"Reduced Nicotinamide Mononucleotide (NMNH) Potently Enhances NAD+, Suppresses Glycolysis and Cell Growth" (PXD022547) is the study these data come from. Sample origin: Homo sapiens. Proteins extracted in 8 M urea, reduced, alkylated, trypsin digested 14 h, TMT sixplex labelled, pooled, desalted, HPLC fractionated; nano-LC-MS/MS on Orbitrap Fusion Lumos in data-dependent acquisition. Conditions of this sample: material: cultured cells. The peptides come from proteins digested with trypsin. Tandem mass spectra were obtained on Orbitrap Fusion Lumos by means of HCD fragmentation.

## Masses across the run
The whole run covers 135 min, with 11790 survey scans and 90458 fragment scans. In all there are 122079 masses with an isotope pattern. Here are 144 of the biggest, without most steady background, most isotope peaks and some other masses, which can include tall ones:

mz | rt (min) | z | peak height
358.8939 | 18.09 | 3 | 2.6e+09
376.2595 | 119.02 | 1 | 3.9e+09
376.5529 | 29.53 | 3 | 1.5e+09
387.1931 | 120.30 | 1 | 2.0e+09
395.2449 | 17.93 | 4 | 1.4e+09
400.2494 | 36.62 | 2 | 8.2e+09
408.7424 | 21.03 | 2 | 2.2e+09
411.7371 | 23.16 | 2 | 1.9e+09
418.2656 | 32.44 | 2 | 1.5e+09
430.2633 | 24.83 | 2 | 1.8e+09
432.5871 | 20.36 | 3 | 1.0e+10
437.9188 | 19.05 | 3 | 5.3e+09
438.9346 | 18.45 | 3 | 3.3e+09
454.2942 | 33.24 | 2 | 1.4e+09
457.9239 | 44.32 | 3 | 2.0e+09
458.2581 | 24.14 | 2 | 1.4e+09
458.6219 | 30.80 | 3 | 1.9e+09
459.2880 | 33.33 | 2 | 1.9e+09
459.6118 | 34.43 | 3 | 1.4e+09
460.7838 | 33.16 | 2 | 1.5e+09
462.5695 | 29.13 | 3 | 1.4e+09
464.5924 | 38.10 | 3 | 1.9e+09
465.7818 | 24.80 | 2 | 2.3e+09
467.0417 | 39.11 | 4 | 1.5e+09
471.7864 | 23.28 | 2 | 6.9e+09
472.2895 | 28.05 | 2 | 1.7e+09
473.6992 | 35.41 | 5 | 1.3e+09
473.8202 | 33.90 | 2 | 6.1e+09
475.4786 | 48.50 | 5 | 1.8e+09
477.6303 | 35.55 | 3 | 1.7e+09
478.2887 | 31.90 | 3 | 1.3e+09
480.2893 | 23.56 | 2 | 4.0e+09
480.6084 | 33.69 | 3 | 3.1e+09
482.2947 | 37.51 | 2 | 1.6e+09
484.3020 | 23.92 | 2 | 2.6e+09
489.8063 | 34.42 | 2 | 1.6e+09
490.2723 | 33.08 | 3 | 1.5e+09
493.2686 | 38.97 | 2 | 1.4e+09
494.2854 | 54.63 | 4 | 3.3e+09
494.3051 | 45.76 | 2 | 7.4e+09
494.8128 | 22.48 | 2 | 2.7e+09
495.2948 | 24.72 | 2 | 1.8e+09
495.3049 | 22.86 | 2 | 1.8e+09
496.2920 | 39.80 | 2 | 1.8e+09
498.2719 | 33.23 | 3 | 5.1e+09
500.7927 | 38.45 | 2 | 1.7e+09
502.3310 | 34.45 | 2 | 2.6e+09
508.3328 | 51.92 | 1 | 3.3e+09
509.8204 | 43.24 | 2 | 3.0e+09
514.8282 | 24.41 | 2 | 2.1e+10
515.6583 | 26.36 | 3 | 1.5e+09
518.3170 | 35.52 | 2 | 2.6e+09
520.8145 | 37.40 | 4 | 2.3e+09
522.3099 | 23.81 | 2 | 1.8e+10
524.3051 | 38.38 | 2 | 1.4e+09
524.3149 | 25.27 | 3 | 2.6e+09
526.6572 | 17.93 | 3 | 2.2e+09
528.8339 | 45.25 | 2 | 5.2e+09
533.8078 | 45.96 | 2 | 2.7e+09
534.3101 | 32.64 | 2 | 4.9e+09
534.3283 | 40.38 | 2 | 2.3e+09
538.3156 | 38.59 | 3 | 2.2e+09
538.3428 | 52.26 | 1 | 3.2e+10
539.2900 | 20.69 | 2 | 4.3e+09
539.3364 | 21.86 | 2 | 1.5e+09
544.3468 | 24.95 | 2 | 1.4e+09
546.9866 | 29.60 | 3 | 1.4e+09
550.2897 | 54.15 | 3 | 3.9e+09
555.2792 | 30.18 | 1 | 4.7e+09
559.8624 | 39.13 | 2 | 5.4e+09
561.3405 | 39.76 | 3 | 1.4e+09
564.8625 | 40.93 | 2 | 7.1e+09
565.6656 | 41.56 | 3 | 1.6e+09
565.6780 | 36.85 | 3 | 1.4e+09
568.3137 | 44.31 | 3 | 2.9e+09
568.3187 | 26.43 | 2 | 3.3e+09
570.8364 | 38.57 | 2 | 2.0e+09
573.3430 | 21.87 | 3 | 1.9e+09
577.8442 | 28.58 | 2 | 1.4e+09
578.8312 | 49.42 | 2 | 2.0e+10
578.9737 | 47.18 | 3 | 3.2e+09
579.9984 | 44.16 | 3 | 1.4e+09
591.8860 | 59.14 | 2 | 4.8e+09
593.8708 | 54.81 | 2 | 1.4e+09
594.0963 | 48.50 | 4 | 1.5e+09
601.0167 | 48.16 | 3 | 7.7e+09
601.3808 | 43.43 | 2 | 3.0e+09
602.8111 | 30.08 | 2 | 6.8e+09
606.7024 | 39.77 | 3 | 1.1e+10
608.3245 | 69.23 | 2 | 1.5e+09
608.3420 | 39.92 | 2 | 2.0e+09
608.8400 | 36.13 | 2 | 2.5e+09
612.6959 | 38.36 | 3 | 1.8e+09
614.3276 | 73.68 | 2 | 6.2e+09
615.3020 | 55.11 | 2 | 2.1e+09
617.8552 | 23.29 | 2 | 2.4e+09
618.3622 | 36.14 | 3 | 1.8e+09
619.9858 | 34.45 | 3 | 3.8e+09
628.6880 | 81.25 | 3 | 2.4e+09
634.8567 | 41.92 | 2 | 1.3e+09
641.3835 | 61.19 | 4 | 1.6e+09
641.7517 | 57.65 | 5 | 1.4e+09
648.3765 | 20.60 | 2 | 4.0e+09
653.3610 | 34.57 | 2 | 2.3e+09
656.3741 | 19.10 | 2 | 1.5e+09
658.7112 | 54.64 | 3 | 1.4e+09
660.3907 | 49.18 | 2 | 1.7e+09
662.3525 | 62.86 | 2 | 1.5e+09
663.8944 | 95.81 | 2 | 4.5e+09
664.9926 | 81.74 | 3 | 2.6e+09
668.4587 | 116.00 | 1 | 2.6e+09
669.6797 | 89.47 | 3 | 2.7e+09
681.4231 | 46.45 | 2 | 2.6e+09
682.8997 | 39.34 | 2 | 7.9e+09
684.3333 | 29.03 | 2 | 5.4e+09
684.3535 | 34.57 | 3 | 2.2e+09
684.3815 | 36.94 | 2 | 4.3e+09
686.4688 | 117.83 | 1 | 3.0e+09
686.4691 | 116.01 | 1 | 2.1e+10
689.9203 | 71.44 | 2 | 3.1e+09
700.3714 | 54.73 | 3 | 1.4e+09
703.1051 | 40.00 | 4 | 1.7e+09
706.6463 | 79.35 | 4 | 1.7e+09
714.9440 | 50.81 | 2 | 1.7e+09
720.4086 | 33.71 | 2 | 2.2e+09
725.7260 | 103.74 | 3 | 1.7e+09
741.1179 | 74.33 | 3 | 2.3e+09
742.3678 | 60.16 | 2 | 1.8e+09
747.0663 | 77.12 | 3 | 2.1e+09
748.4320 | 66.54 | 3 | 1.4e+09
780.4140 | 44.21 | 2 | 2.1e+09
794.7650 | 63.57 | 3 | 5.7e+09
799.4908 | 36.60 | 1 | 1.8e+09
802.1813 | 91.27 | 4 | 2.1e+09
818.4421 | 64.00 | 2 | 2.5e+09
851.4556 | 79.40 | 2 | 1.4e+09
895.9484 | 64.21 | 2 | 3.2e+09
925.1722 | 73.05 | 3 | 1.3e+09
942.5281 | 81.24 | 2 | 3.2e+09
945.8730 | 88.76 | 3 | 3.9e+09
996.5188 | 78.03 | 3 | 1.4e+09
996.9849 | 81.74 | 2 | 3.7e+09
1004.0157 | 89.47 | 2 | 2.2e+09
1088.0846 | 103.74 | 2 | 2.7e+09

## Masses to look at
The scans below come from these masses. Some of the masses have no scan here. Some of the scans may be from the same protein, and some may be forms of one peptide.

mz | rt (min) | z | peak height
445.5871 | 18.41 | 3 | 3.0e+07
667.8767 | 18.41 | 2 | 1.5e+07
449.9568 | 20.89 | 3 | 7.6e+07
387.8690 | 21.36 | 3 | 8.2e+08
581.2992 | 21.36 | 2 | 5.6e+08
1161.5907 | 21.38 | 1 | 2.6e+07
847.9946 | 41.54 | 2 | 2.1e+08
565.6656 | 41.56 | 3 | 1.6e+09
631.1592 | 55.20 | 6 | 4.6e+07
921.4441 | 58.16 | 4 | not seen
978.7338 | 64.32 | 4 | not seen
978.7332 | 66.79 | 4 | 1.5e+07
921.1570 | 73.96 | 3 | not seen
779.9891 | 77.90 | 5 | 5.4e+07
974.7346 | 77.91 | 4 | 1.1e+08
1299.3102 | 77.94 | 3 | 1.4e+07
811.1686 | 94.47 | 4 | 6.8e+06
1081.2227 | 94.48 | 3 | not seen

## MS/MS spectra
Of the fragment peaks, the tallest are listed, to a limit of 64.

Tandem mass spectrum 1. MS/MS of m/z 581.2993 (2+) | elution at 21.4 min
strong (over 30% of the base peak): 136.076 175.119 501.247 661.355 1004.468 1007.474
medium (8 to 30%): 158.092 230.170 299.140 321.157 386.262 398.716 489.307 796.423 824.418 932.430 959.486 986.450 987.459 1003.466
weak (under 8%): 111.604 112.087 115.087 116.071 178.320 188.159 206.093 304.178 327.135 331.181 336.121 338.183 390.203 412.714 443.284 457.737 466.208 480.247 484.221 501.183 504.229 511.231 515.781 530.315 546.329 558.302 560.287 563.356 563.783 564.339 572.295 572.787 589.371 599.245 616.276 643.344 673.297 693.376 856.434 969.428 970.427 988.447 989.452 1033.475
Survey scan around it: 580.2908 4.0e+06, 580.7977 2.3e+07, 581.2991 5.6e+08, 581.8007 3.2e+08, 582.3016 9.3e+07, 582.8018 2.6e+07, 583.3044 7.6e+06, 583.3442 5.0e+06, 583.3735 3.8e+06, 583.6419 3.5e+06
Call: MK[+229.1629]GDYYR (secure)
Protein: 14-3-3 protein gamma (YWHAG, P61981) (or a close relative)
Ion assignments: {"175.12": "y1+ +R", "338.18": "y2+ +Y", "501.25": "y3+ +Y", "616.28": "y4+ +D", "673.30": "y5+ +G", "515.78": "y6++ +K[+229.1629]", "489.31": "b2+ +MK[+229.1629]", "546.33": "b3+ +G", "661.36": "b4+ +D", "331.18": "b4++", "824.42": "b5+ +Y", "412.71": "b5++", "158.09": "y1-NH3+", "321.16": "y2-NH3+", "484.22": "y3-NH3+", "599.25": "y4-NH3+", "643.34": "b4-H2O+", "796.42": "a5+", "572.30": "parent-H2O++", "572.79": "parent-NH3++", "299.14": "int YY-CO", "327.14": "int YY", "336.12": "int GDY", "530.32": "int K[+229.1629]GD", "693.38": "int K[+229.1629]GDY", "112.09": "R-NH3 immonium", "136.08": "Y immonium", "230.17": "whole tag"}

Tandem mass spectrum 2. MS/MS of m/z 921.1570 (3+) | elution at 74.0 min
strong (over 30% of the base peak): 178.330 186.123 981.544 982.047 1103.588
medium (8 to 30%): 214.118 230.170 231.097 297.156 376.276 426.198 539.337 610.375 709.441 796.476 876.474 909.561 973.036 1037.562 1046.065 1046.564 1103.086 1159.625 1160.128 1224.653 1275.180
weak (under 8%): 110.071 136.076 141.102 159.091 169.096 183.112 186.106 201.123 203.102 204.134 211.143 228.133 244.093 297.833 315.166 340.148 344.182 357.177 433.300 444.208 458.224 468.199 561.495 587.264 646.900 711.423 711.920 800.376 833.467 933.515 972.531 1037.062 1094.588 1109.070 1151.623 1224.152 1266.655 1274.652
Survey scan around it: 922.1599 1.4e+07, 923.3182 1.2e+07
Call: NVTELNEPLSNEERNLLSVAYK[+229.1629] (secure)
Protein: 14-3-3 protein gamma (YWHAG, P61981)
Ion assignments: {"376.28": "y1+ +K[+229.1629]", "539.34": "y2+ +Y", "610.38": "y3+ +A", "709.44": "y4+ +V", "796.48": "y5+ +S", "909.56": "y6+ +L", "646.90": "y9++ +RNL", "711.42": "y10++ +E", "876.47": "y13++ +SNE", "981.54": "y15++ +PL", "1046.07": "y16++ +E", "1103.09": "y17++ +N", "1159.63": "y18++ +L", "1224.15": "y19++ +E", "214.12": "b2+ +NV", "315.17": "b3+ +T", "444.21": "b4+ +E", "800.38": "b7+ +LNE", "972.53": "y15-H2O++", "973.04": "y15-NH3++", "1037.06": "y16-H2O++", "297.16": "b3-H2O+", "426.20": "b4-H2O+", "186.12": "a2+", "183.11": "int VT-H2O", "201.12": "int VT", "203.10": "int TE-CO", "211.14": "int PL", "228.13": "int LN", "231.10": "int TE", "244.09": "int NE", "344.18": "int TEL", "357.18": "int ELN", "458.22": "int TELN", "136.08": "Y immonium", "230.17": "whole tag", "711.92": "y10++ isotope", "982.05": "y15++ isotope", "1037.56": "y16-H2O++ isotope", "1103.59": "y17++ isotope", "1160.13": "y18++ isotope", "1224.65": "y19++ isotope"}

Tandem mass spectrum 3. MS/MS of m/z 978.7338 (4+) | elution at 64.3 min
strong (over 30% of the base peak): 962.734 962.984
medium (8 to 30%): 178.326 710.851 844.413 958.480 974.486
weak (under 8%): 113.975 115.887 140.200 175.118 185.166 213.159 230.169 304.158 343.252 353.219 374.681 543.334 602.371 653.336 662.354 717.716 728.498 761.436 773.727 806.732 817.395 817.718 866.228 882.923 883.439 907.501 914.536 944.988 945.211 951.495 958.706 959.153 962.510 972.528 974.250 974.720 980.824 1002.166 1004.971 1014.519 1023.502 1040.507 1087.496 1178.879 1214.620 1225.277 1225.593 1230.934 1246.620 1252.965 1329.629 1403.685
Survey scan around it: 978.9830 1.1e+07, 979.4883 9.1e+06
Call: [+229.1629]-LAEQAERYDDMAAAM[+15.9949]K[+229.1629]NVTELNEPLSNEER (favoured); alternatively [+229.1629]-LAEQAERYDDM[+15.9949]AAAMK[+229.1629]NVTELNEPLSNEER (outside chance)
Protein: 14-3-3 protein gamma (YWHAG, P61981)
Ion assignments under the best match: {"175.12": "y1+ +R", "304.16": "y2+ +E", "844.41": "y7+", "1087.50": "y9+ +NE", "1329.63": "y11+ +EL", "1246.62": "y20++", "343.25": "b1+ +[+229.1629]-L", "543.33": "b3+ +AE", "653.34": "b9++", "710.85": "b10++ +D", "882.92": "b14++", "1023.50": "b23+++", "1214.62": "y20-CH4SO++", "962.73": "parent-CH4SO++++", "974.49": "parent-NH3++++", "230.17": "whole tag", "962.98": "parent-CH4SO++++ isotope"}

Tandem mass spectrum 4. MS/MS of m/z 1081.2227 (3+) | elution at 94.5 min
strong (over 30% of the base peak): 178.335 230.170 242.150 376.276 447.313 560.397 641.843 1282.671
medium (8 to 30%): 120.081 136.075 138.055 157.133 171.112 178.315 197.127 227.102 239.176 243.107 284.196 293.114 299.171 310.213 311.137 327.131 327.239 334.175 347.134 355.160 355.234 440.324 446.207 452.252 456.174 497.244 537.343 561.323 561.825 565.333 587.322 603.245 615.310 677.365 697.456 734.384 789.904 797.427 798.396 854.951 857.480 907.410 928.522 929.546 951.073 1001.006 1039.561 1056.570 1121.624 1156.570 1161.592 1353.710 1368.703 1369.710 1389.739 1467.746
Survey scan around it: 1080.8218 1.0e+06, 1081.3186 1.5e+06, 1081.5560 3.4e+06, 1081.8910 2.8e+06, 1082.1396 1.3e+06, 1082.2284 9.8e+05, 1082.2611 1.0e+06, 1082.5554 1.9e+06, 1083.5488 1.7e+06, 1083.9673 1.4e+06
Call: LGLALNYSVFYYEIQNAPEQAC[+57.0215]HLAK[+229.1629] (secure)
Protein: 14-3-3 protein gamma (YWHAG, P61981)
Ion assignments: {"376.28": "y1+ +K[+229.1629]", "447.31": "y2+ +A", "560.40": "y3+ +L", "697.46": "y4+ +H", "857.48": "y5+ +C[+57.0215]", "928.52": "y6+ +A", "1056.57": "y7+ +Q", "1282.67": "y9+ +PE", "641.84": "y9++", "1353.71": "y10+ +A", "677.37": "y10++", "1467.75": "y11+ +N", "734.38": "y11++", "854.95": "y13++ +IQ", "1001.01": "y15++ +YE", "171.11": "b2+ +LG", "284.20": "b3+ +L", "355.23": "b4+ +A", "1039.56": "y7-NH3+", "789.90": "y12-NH3++", "565.33": "b6-NH3+", "327.24": "a4+", "227.10": "int PE", "242.15": "int IQ", "243.11": "int QN", "293.11": "int YE", "299.17": "int ALN", "311.14": "int FY", "327.13": "int YY", "334.18": "int SVF", "355.16": "int PEQ", "456.17": "int YYE", "603.25": "int FYYE", "120.08": "F immonium", "136.08": "Y immonium", "230.17": "whole tag"}

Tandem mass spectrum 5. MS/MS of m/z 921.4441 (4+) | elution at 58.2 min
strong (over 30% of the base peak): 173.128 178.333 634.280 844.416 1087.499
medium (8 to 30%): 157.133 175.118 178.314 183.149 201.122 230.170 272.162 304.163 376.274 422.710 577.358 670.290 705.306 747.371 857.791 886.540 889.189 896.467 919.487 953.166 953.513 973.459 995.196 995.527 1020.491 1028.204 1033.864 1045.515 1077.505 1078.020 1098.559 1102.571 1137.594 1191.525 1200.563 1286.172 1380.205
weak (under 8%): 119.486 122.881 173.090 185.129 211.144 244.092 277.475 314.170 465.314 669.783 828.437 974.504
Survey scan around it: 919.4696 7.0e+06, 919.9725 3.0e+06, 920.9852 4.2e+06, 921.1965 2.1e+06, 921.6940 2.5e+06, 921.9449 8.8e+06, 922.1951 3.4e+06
Call: LAEQAERYDDM[+15.9949]AAAMK[+229.1629]NVTELNEPLSNEER (secure)
Protein: 14-3-3 protein gamma (YWHAG, P61981)
Ion assignments: {"175.12": "y1+ +R", "304.16": "y2+ +E", "634.28": "y5+ +SNE", "747.37": "y6+ +L", "844.42": "y7+ +P", "422.71": "y7++", "973.46": "y8+ +E", "1087.50": "y9+ +N", "1200.56": "y10+ +L", "1137.59": "y18++", "185.13": "b2+ +LA", "314.17": "b3+ +E", "1191.53": "b10+", "669.78": "b11++ +M[+15.9949]", "705.31": "b12++ +A", "1020.49": "b16++", "1077.51": "b17++ +N", "157.13": "a2+", "173.13": "int VT-CO", "183.15": "int PL-CO", "201.12": "int VT", "211.14": "int PL", "244.09": "int NE", "230.17": "whole tag", "670.29": "b11++ isotope"}

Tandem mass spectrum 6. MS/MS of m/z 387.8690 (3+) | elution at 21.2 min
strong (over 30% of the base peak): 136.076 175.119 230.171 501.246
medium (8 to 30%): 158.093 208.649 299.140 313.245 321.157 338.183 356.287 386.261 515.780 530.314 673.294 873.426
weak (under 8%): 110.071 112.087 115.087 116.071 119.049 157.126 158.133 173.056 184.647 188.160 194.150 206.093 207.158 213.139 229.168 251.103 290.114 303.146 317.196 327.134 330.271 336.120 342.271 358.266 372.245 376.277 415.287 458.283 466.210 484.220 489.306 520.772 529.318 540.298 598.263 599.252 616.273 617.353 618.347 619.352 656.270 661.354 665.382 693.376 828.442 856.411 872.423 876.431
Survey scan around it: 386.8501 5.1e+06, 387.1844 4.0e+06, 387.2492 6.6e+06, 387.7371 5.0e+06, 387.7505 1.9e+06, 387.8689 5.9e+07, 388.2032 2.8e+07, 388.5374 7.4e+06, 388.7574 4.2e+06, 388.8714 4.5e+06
Same neutral mass as scan 1, at another charge and at about the same time. Shared peaks include that scan's b2+, b4+, y1+, y2+, y3+, y4+, y5+ and y6++.
Call: MK[+229.1629]GDYYR (secure)
Protein: 14-3-3 protein gamma (YWHAG, P61981) (or a close relative)
Ion assignments: {"175.12": "y1+ +R", "338.18": "y2+ +Y", "501.25": "y3+ +Y", "616.27": "y4+ +D", "673.29": "y5+ +G", "515.78": "y6++ +K[+229.1629]", "489.31": "b2+ +MK[+229.1629]", "661.35": "b4+ +GD", "158.09": "y1-NH3+", "321.16": "y2-NH3+", "484.22": "y3-NH3+", "598.26": "y4-H2O+", "599.25": "y4-NH3+", "656.27": "y5-NH3+", "173.06": "int GD", "299.14": "int YY-CO", "327.13": "int YY", "336.12": "int GDY", "415.29": "int K[+229.1629]G", "530.31": "int K[+229.1629]GD", "693.38": "int K[+229.1629]GDY", "112.09": "R-NH3 immonium", "136.08": "Y immonium", "230.17": "whole tag"}

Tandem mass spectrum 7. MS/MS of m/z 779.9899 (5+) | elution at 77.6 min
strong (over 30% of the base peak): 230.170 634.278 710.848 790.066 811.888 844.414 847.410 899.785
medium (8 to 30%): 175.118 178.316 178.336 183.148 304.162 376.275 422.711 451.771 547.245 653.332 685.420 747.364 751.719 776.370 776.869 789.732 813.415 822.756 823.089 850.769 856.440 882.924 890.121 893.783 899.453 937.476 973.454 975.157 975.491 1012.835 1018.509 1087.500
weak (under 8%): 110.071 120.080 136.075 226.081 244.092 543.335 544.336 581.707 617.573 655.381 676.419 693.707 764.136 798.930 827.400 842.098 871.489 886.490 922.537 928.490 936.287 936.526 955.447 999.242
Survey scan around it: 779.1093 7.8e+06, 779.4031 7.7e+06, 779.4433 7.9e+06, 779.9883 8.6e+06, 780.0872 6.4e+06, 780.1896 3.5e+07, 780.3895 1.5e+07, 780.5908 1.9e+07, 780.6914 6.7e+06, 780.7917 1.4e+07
Compared with scan 5, the neutral mass is about 213.17 Da heavier. Shared peaks include scan 5's y1+, y2+, y5+, y6+, y7+, y7++, y8+ and y9+. Shifted by that mass, divided by the ion's charge: that scan's b11++ to 776.37, b12++ to 811.89.
Call: [+229.1629]-LAEQAERYDDMAAAMK[+229.1629]NVTELNEPLSNEER (secure)
Protein: 14-3-3 protein gamma (YWHAG, P61981)
Ion assignments: {"175.12": "y1+ +R", "304.16": "y2+ +E", "547.25": "y4+ +NE", "634.28": "y5+ +S", "747.36": "y6+ +L", "844.41": "y7+ +P", "422.71": "y7++", "973.45": "y8+ +E", "1087.50": "y9+ +N", "543.34": "b3+ +[+229.1629]-LAE", "653.33": "b9++", "710.85": "b10++ +D", "776.37": "b11++ +M", "811.89": "b12++ +A", "847.41": "b13++ +A", "882.92": "b14++ +A", "751.72": "b16+++ +MK[+229.1629]", "789.73": "b17+++ +N", "822.76": "b18+++ +V", "856.44": "b19+++ +T", "899.45": "b20+++ +E", "975.16": "b22+++ +LN", "955.45": "y8-H2O+", "226.08": "int NE-H2O", "244.09": "int NE", "136.08": "Y immonium", "230.17": "whole tag", "776.87": "b11++ isotope", "790.07": "b17+++ isotope", "823.09": "b18+++ isotope", "899.79": "b20+++ isotope", "975.49": "b22+++ isotope"}

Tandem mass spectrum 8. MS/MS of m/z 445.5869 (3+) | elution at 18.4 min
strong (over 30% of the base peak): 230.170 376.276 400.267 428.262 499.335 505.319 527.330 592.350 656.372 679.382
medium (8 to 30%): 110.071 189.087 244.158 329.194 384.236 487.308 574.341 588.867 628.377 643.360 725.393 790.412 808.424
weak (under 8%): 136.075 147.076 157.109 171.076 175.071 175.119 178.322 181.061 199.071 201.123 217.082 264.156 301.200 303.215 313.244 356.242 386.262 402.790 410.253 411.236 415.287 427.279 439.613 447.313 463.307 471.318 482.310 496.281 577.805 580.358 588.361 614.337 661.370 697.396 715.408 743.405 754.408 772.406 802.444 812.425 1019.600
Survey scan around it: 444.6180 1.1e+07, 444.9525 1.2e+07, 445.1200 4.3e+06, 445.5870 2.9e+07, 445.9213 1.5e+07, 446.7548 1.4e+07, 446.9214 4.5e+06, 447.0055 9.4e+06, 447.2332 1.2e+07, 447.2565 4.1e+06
Call: RATVVESSEK[+229.1629] (secure)
Protein: 14-3-3 protein gamma (YWHAG, P61981)
Ion assignments: {"376.28": "y1+ +K[+229.1629]", "505.32": "y2+ +E", "592.35": "y3+ +S", "679.38": "y4+ +S", "808.42": "y5+ +E", "329.19": "b3+ +RAT", "428.26": "b4+ +V", "527.33": "b5+ +V", "656.37": "b6+ +E", "743.41": "b7+ +S", "487.31": "y2-H2O+", "244.16": "y2-H2O++", "574.34": "y3-H2O+", "661.37": "y4-H2O+", "790.41": "y5-H2O+", "410.25": "b4-H2O+", "411.24": "b4-NH3+", "725.39": "b7-H2O+", "812.43": "b8-H2O+", "301.20": "a3+", "400.27": "a4+", "499.34": "a5+", "628.38": "a6+", "715.41": "a7+", "147.08": "int SS-CO", "175.07": "int SS", "189.09": "int ES-CO", "199.07": "int ES-H2O", "201.12": "int TV", "217.08": "int ES", "230.17": "whole tag"}

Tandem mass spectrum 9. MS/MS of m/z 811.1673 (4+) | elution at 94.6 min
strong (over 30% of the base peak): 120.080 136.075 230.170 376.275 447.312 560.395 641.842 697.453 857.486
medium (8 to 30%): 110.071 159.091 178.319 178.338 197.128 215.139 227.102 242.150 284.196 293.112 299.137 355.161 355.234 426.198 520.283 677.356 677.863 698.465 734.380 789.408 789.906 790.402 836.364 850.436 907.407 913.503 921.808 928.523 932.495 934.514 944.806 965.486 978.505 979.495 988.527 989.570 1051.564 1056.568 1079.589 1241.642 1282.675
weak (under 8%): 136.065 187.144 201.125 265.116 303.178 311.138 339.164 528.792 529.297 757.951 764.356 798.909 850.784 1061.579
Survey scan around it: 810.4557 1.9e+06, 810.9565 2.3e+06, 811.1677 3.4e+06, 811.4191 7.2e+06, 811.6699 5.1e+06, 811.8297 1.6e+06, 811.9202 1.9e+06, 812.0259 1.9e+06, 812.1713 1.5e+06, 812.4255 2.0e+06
Same neutral mass as scan 4, at another charge and at about the same time. Recurring here: scan 4's y4+, y5+, y6+, y7+, y9+, y9++, y10++ and y11++.
Call: LGLALNYSVFYYEIQNAPEQAC[+57.0215]HLAK[+229.1629] (secure)
Protein: 14-3-3 protein gamma (YWHAG, P61981)
Ion assignments: {"376.28": "y1+ +K[+229.1629]", "447.31": "y2+ +A", "560.40": "y3+ +L", "697.45": "y4+ +H", "857.49": "y5+ +C[+57.0215]", "928.52": "y6+ +A", "1056.57": "y7+ +Q", "528.79": "y7++", "1282.68": "y9+ +PE", "641.84": "y9++", "677.36": "y10++ +A", "734.38": "y11++ +N", "284.20": "b3+ +LGL", "355.23": "b4+ +A", "1241.64": "b11+", "520.28": "y7-NH3++", "789.41": "y12-H2O++", "789.91": "y12-NH3++", "913.50": "b9-H2O+", "227.10": "int PE", "242.15": "int IQ", "265.12": "int YE-CO", "293.11": "int YE", "311.14": "int FY", "355.16": "int PEQ", "426.20": "int APEQ", "110.07": "H immonium", "120.08": "F immonium", "136.08": "Y immonium", "230.17": "whole tag", "529.30": "y7++ isotope", "677.86": "y10++ isotope", "790.40": "y12-NH3++ isotope"}

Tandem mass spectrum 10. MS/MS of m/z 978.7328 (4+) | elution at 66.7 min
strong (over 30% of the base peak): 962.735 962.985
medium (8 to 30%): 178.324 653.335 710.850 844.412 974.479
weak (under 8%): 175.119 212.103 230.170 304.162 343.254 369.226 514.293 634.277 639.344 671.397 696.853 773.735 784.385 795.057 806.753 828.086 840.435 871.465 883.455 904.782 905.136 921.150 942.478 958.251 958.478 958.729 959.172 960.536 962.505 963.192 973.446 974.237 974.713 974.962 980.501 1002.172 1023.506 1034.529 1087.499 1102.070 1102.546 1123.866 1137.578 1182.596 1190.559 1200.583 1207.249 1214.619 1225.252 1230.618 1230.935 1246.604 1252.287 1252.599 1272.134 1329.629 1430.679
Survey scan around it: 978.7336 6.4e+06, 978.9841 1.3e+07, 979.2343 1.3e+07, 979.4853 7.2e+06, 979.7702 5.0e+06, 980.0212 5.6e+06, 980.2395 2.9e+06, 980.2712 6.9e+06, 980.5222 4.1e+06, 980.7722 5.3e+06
Relative to scan 5, the neutral mass is about 229.15 Da heavier. The peaks in common include scan 5's y1+, y2+, y5+, y7+, y8+, y9+, y10+ and y18++.
Call: [+229.1629]-LAEQAERYDDM[+15.9949]AAAMK[+229.1629]NVTELNEPLSNEER (probable); alternatively [+229.1629]-LAEQAERYDDMAAAM[+15.9949]K[+229.1629]NVTELNEPLSNEER (outside chance)
Protein: 14-3-3 protein gamma (YWHAG, P61981)
Ion assignments under the best match: {"175.12": "y1+ +R", "304.16": "y2+ +E", "634.28": "y5+ +SNE", "844.41": "y7+ +PL", "973.45": "y8+ +E", "1087.50": "y9+ +N", "1200.58": "y10+ +L", "1329.63": "y11+ +E", "1430.68": "y12+ +T", "1102.07": "y17++", "1137.58": "y18++ +A", "1246.60": "y20++ +M[+15.9949]A", "1123.87": "y27+++", "1190.56": "y29+++ +AE", "343.25": "b1+ +[+229.1629]-L", "671.40": "b4+ +AEQ", "871.47": "b6+ +AE", "514.29": "b7++ +R", "653.34": "b9++ +YD", "710.85": "b10++ +D", "795.06": "b17+++", "828.09": "b18+++ +V", "904.78": "b20+++ +TE", "942.48": "b21+++ +L", "980.50": "b22+++ +N", "1023.51": "b23+++ +E", "1214.62": "y20-CH4SO++", "962.74": "parent-CH4SO++++", "974.24": "parent-H2O++++", "974.48": "parent-NH3++++", "230.17": "whole tag", "962.99": "parent-CH4SO++++ isotope"}

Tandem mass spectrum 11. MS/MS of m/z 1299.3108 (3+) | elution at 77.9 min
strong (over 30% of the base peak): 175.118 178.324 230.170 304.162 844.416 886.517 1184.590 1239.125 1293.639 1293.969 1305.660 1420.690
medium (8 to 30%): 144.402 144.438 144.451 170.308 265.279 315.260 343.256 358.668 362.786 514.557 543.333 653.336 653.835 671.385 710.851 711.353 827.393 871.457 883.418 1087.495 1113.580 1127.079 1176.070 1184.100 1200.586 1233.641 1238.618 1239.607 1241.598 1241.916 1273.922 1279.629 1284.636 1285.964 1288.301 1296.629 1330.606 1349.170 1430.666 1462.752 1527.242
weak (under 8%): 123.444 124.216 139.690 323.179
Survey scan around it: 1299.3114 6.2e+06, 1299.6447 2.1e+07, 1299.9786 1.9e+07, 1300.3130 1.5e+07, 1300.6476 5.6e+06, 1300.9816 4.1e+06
Same neutral mass as scan 7, at another charge and at about the same time. Shared peaks include scan 7's b3+, b9++, b10++, y1+, y2+, y7+ and y9+.
Call: [+229.1629]-LAEQAERYDDMAAAMK[+229.1629]NVTELNEPLSNEER (probable)
Protein: 14-3-3 protein gamma (YWHAG, P61981)
Ion assignments: {"175.12": "y1+ +R", "304.16": "y2+ +E", "844.42": "y7+", "1087.50": "y9+ +NE", "1200.59": "y10+ +L", "1430.67": "y12+ +TE", "1238.62": "y20++", "343.26": "b1+ +[+229.1629]-L", "543.33": "b3+ +AE", "671.39": "b4+ +Q", "871.46": "b6+ +AE", "1305.66": "b9+ +RYD", "653.34": "b9++", "1420.69": "b10+ +D", "710.85": "b10++", "1127.08": "b16++", "1184.10": "b17++ +N", "1233.64": "b18++ +V", "827.39": "y7-NH3+", "315.26": "a1+", "1293.64": "parent-NH3+++", "230.17": "whole tag", "653.84": "b9++ isotope", "711.35": "b10++ isotope", "1239.13": "y20++ isotope", "1293.97": "parent-NH3+++ isotope"}

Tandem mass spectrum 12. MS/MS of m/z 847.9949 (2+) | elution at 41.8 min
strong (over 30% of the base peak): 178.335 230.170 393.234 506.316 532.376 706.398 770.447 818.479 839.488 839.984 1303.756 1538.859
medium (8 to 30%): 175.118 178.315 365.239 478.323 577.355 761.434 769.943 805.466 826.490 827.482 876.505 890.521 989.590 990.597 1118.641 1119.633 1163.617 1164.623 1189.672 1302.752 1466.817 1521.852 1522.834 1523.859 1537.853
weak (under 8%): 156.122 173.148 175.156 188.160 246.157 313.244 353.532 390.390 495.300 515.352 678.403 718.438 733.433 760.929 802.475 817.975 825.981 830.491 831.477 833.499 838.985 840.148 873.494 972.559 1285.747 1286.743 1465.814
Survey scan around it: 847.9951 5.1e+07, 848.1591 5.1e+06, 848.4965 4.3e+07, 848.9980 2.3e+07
Call: [+229.1629]-YLAEVATGEK[+229.1629]R (secure)
Protein: 14-3-3 protein gamma (YWHAG, P61981)
Ion assignments: {"175.12": "y1+ +R", "532.38": "y2+ +K[+229.1629]", "718.44": "y4+ +GE", "890.52": "y6+ +AT", "989.59": "y7+ +V", "495.30": "y7++", "1118.64": "y8+ +E", "1189.67": "y9+ +A", "1302.75": "y10+ +L", "393.23": "b1+ +[+229.1629]-Y", "506.32": "b2+ +L", "577.36": "b3+ +A", "706.40": "b4+ +E", "805.47": "b5+ +V", "876.51": "b6+ +A", "1163.62": "b9+ +TGE", "760.93": "b10++ +K[+229.1629]", "515.35": "y2-NH3+", "873.49": "y6-NH3+", "972.56": "y7-NH3+", "1285.75": "y10-NH3+", "365.24": "a1+", "478.32": "a2+", "678.40": "a4+", "838.99": "parent-H2O++", "839.49": "parent-NH3++", "230.17": "whole tag", "761.43": "b10++ isotope", "839.98": "parent-NH3++ isotope", "990.60": "y7+ isotope", "1286.74": "y10-NH3+ isotope"}

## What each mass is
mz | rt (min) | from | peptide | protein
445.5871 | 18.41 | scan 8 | RATVVESSEK[+229.1629] | YWHAG
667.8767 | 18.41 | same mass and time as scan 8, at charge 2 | RATVVESSEK[+229.1629] | YWHAG
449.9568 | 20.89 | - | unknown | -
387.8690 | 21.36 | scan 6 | MK[+229.1629]GDYYR | YWHAG (or a close relative)
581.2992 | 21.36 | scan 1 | MK[+229.1629]GDYYR | YWHAG (or a close relative)
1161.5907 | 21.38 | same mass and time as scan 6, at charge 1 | MK[+229.1629]GDYYR | YWHAG (or a close relative)
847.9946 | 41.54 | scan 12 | [+229.1629]-YLAEVATGEK[+229.1629]R | YWHAG
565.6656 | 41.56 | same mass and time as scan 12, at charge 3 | [+229.1629]-YLAEVATGEK[+229.1629]R | YWHAG
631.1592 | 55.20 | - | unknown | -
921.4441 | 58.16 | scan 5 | LAEQAERYDDM[+15.9949]AAAMK[+229.1629]NVTELNEPLSNEER | YWHAG
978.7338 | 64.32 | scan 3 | [+229.1629]-LAEQAERYDDMAAAM[+15.9949]K[+229.1629]NVTELNEPLSNEER (site uncertain) | YWHAG
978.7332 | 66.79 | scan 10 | [+229.1629]-LAEQAERYDDM[+15.9949]AAAMK[+229.1629]NVTELNEPLSNEER (site uncertain) | YWHAG
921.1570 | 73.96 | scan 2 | NVTELNEPLSNEERNLLSVAYK[+229.1629] | YWHAG
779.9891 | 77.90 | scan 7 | [+229.1629]-LAEQAERYDDMAAAMK[+229.1629]NVTELNEPLSNEER | YWHAG
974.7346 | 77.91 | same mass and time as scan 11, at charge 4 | [+229.1629]-LAEQAERYDDMAAAMK[+229.1629]NVTELNEPLSNEER | YWHAG
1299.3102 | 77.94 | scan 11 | [+229.1629]-LAEQAERYDDMAAAMK[+229.1629]NVTELNEPLSNEER | YWHAG
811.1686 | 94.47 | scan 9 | LGLALNYSVFYYEIQNAPEQAC[+57.0215]HLAK[+229.1629] | YWHAG
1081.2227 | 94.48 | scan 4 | LGLALNYSVFYYEIQNAPEQAC[+57.0215]HLAK[+229.1629] | YWHAG

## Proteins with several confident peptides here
- Scans 1, 2, 3, 4, 5, 6, 7, 8, 9, 10, 11 and 12: 6 peptides of 14-3-3 protein gamma (YWHAG, P61981). These scans cover residues 13-50, 126-152 and 173-198 of its 247 residues. 1 of the peptides could also come from a close relative.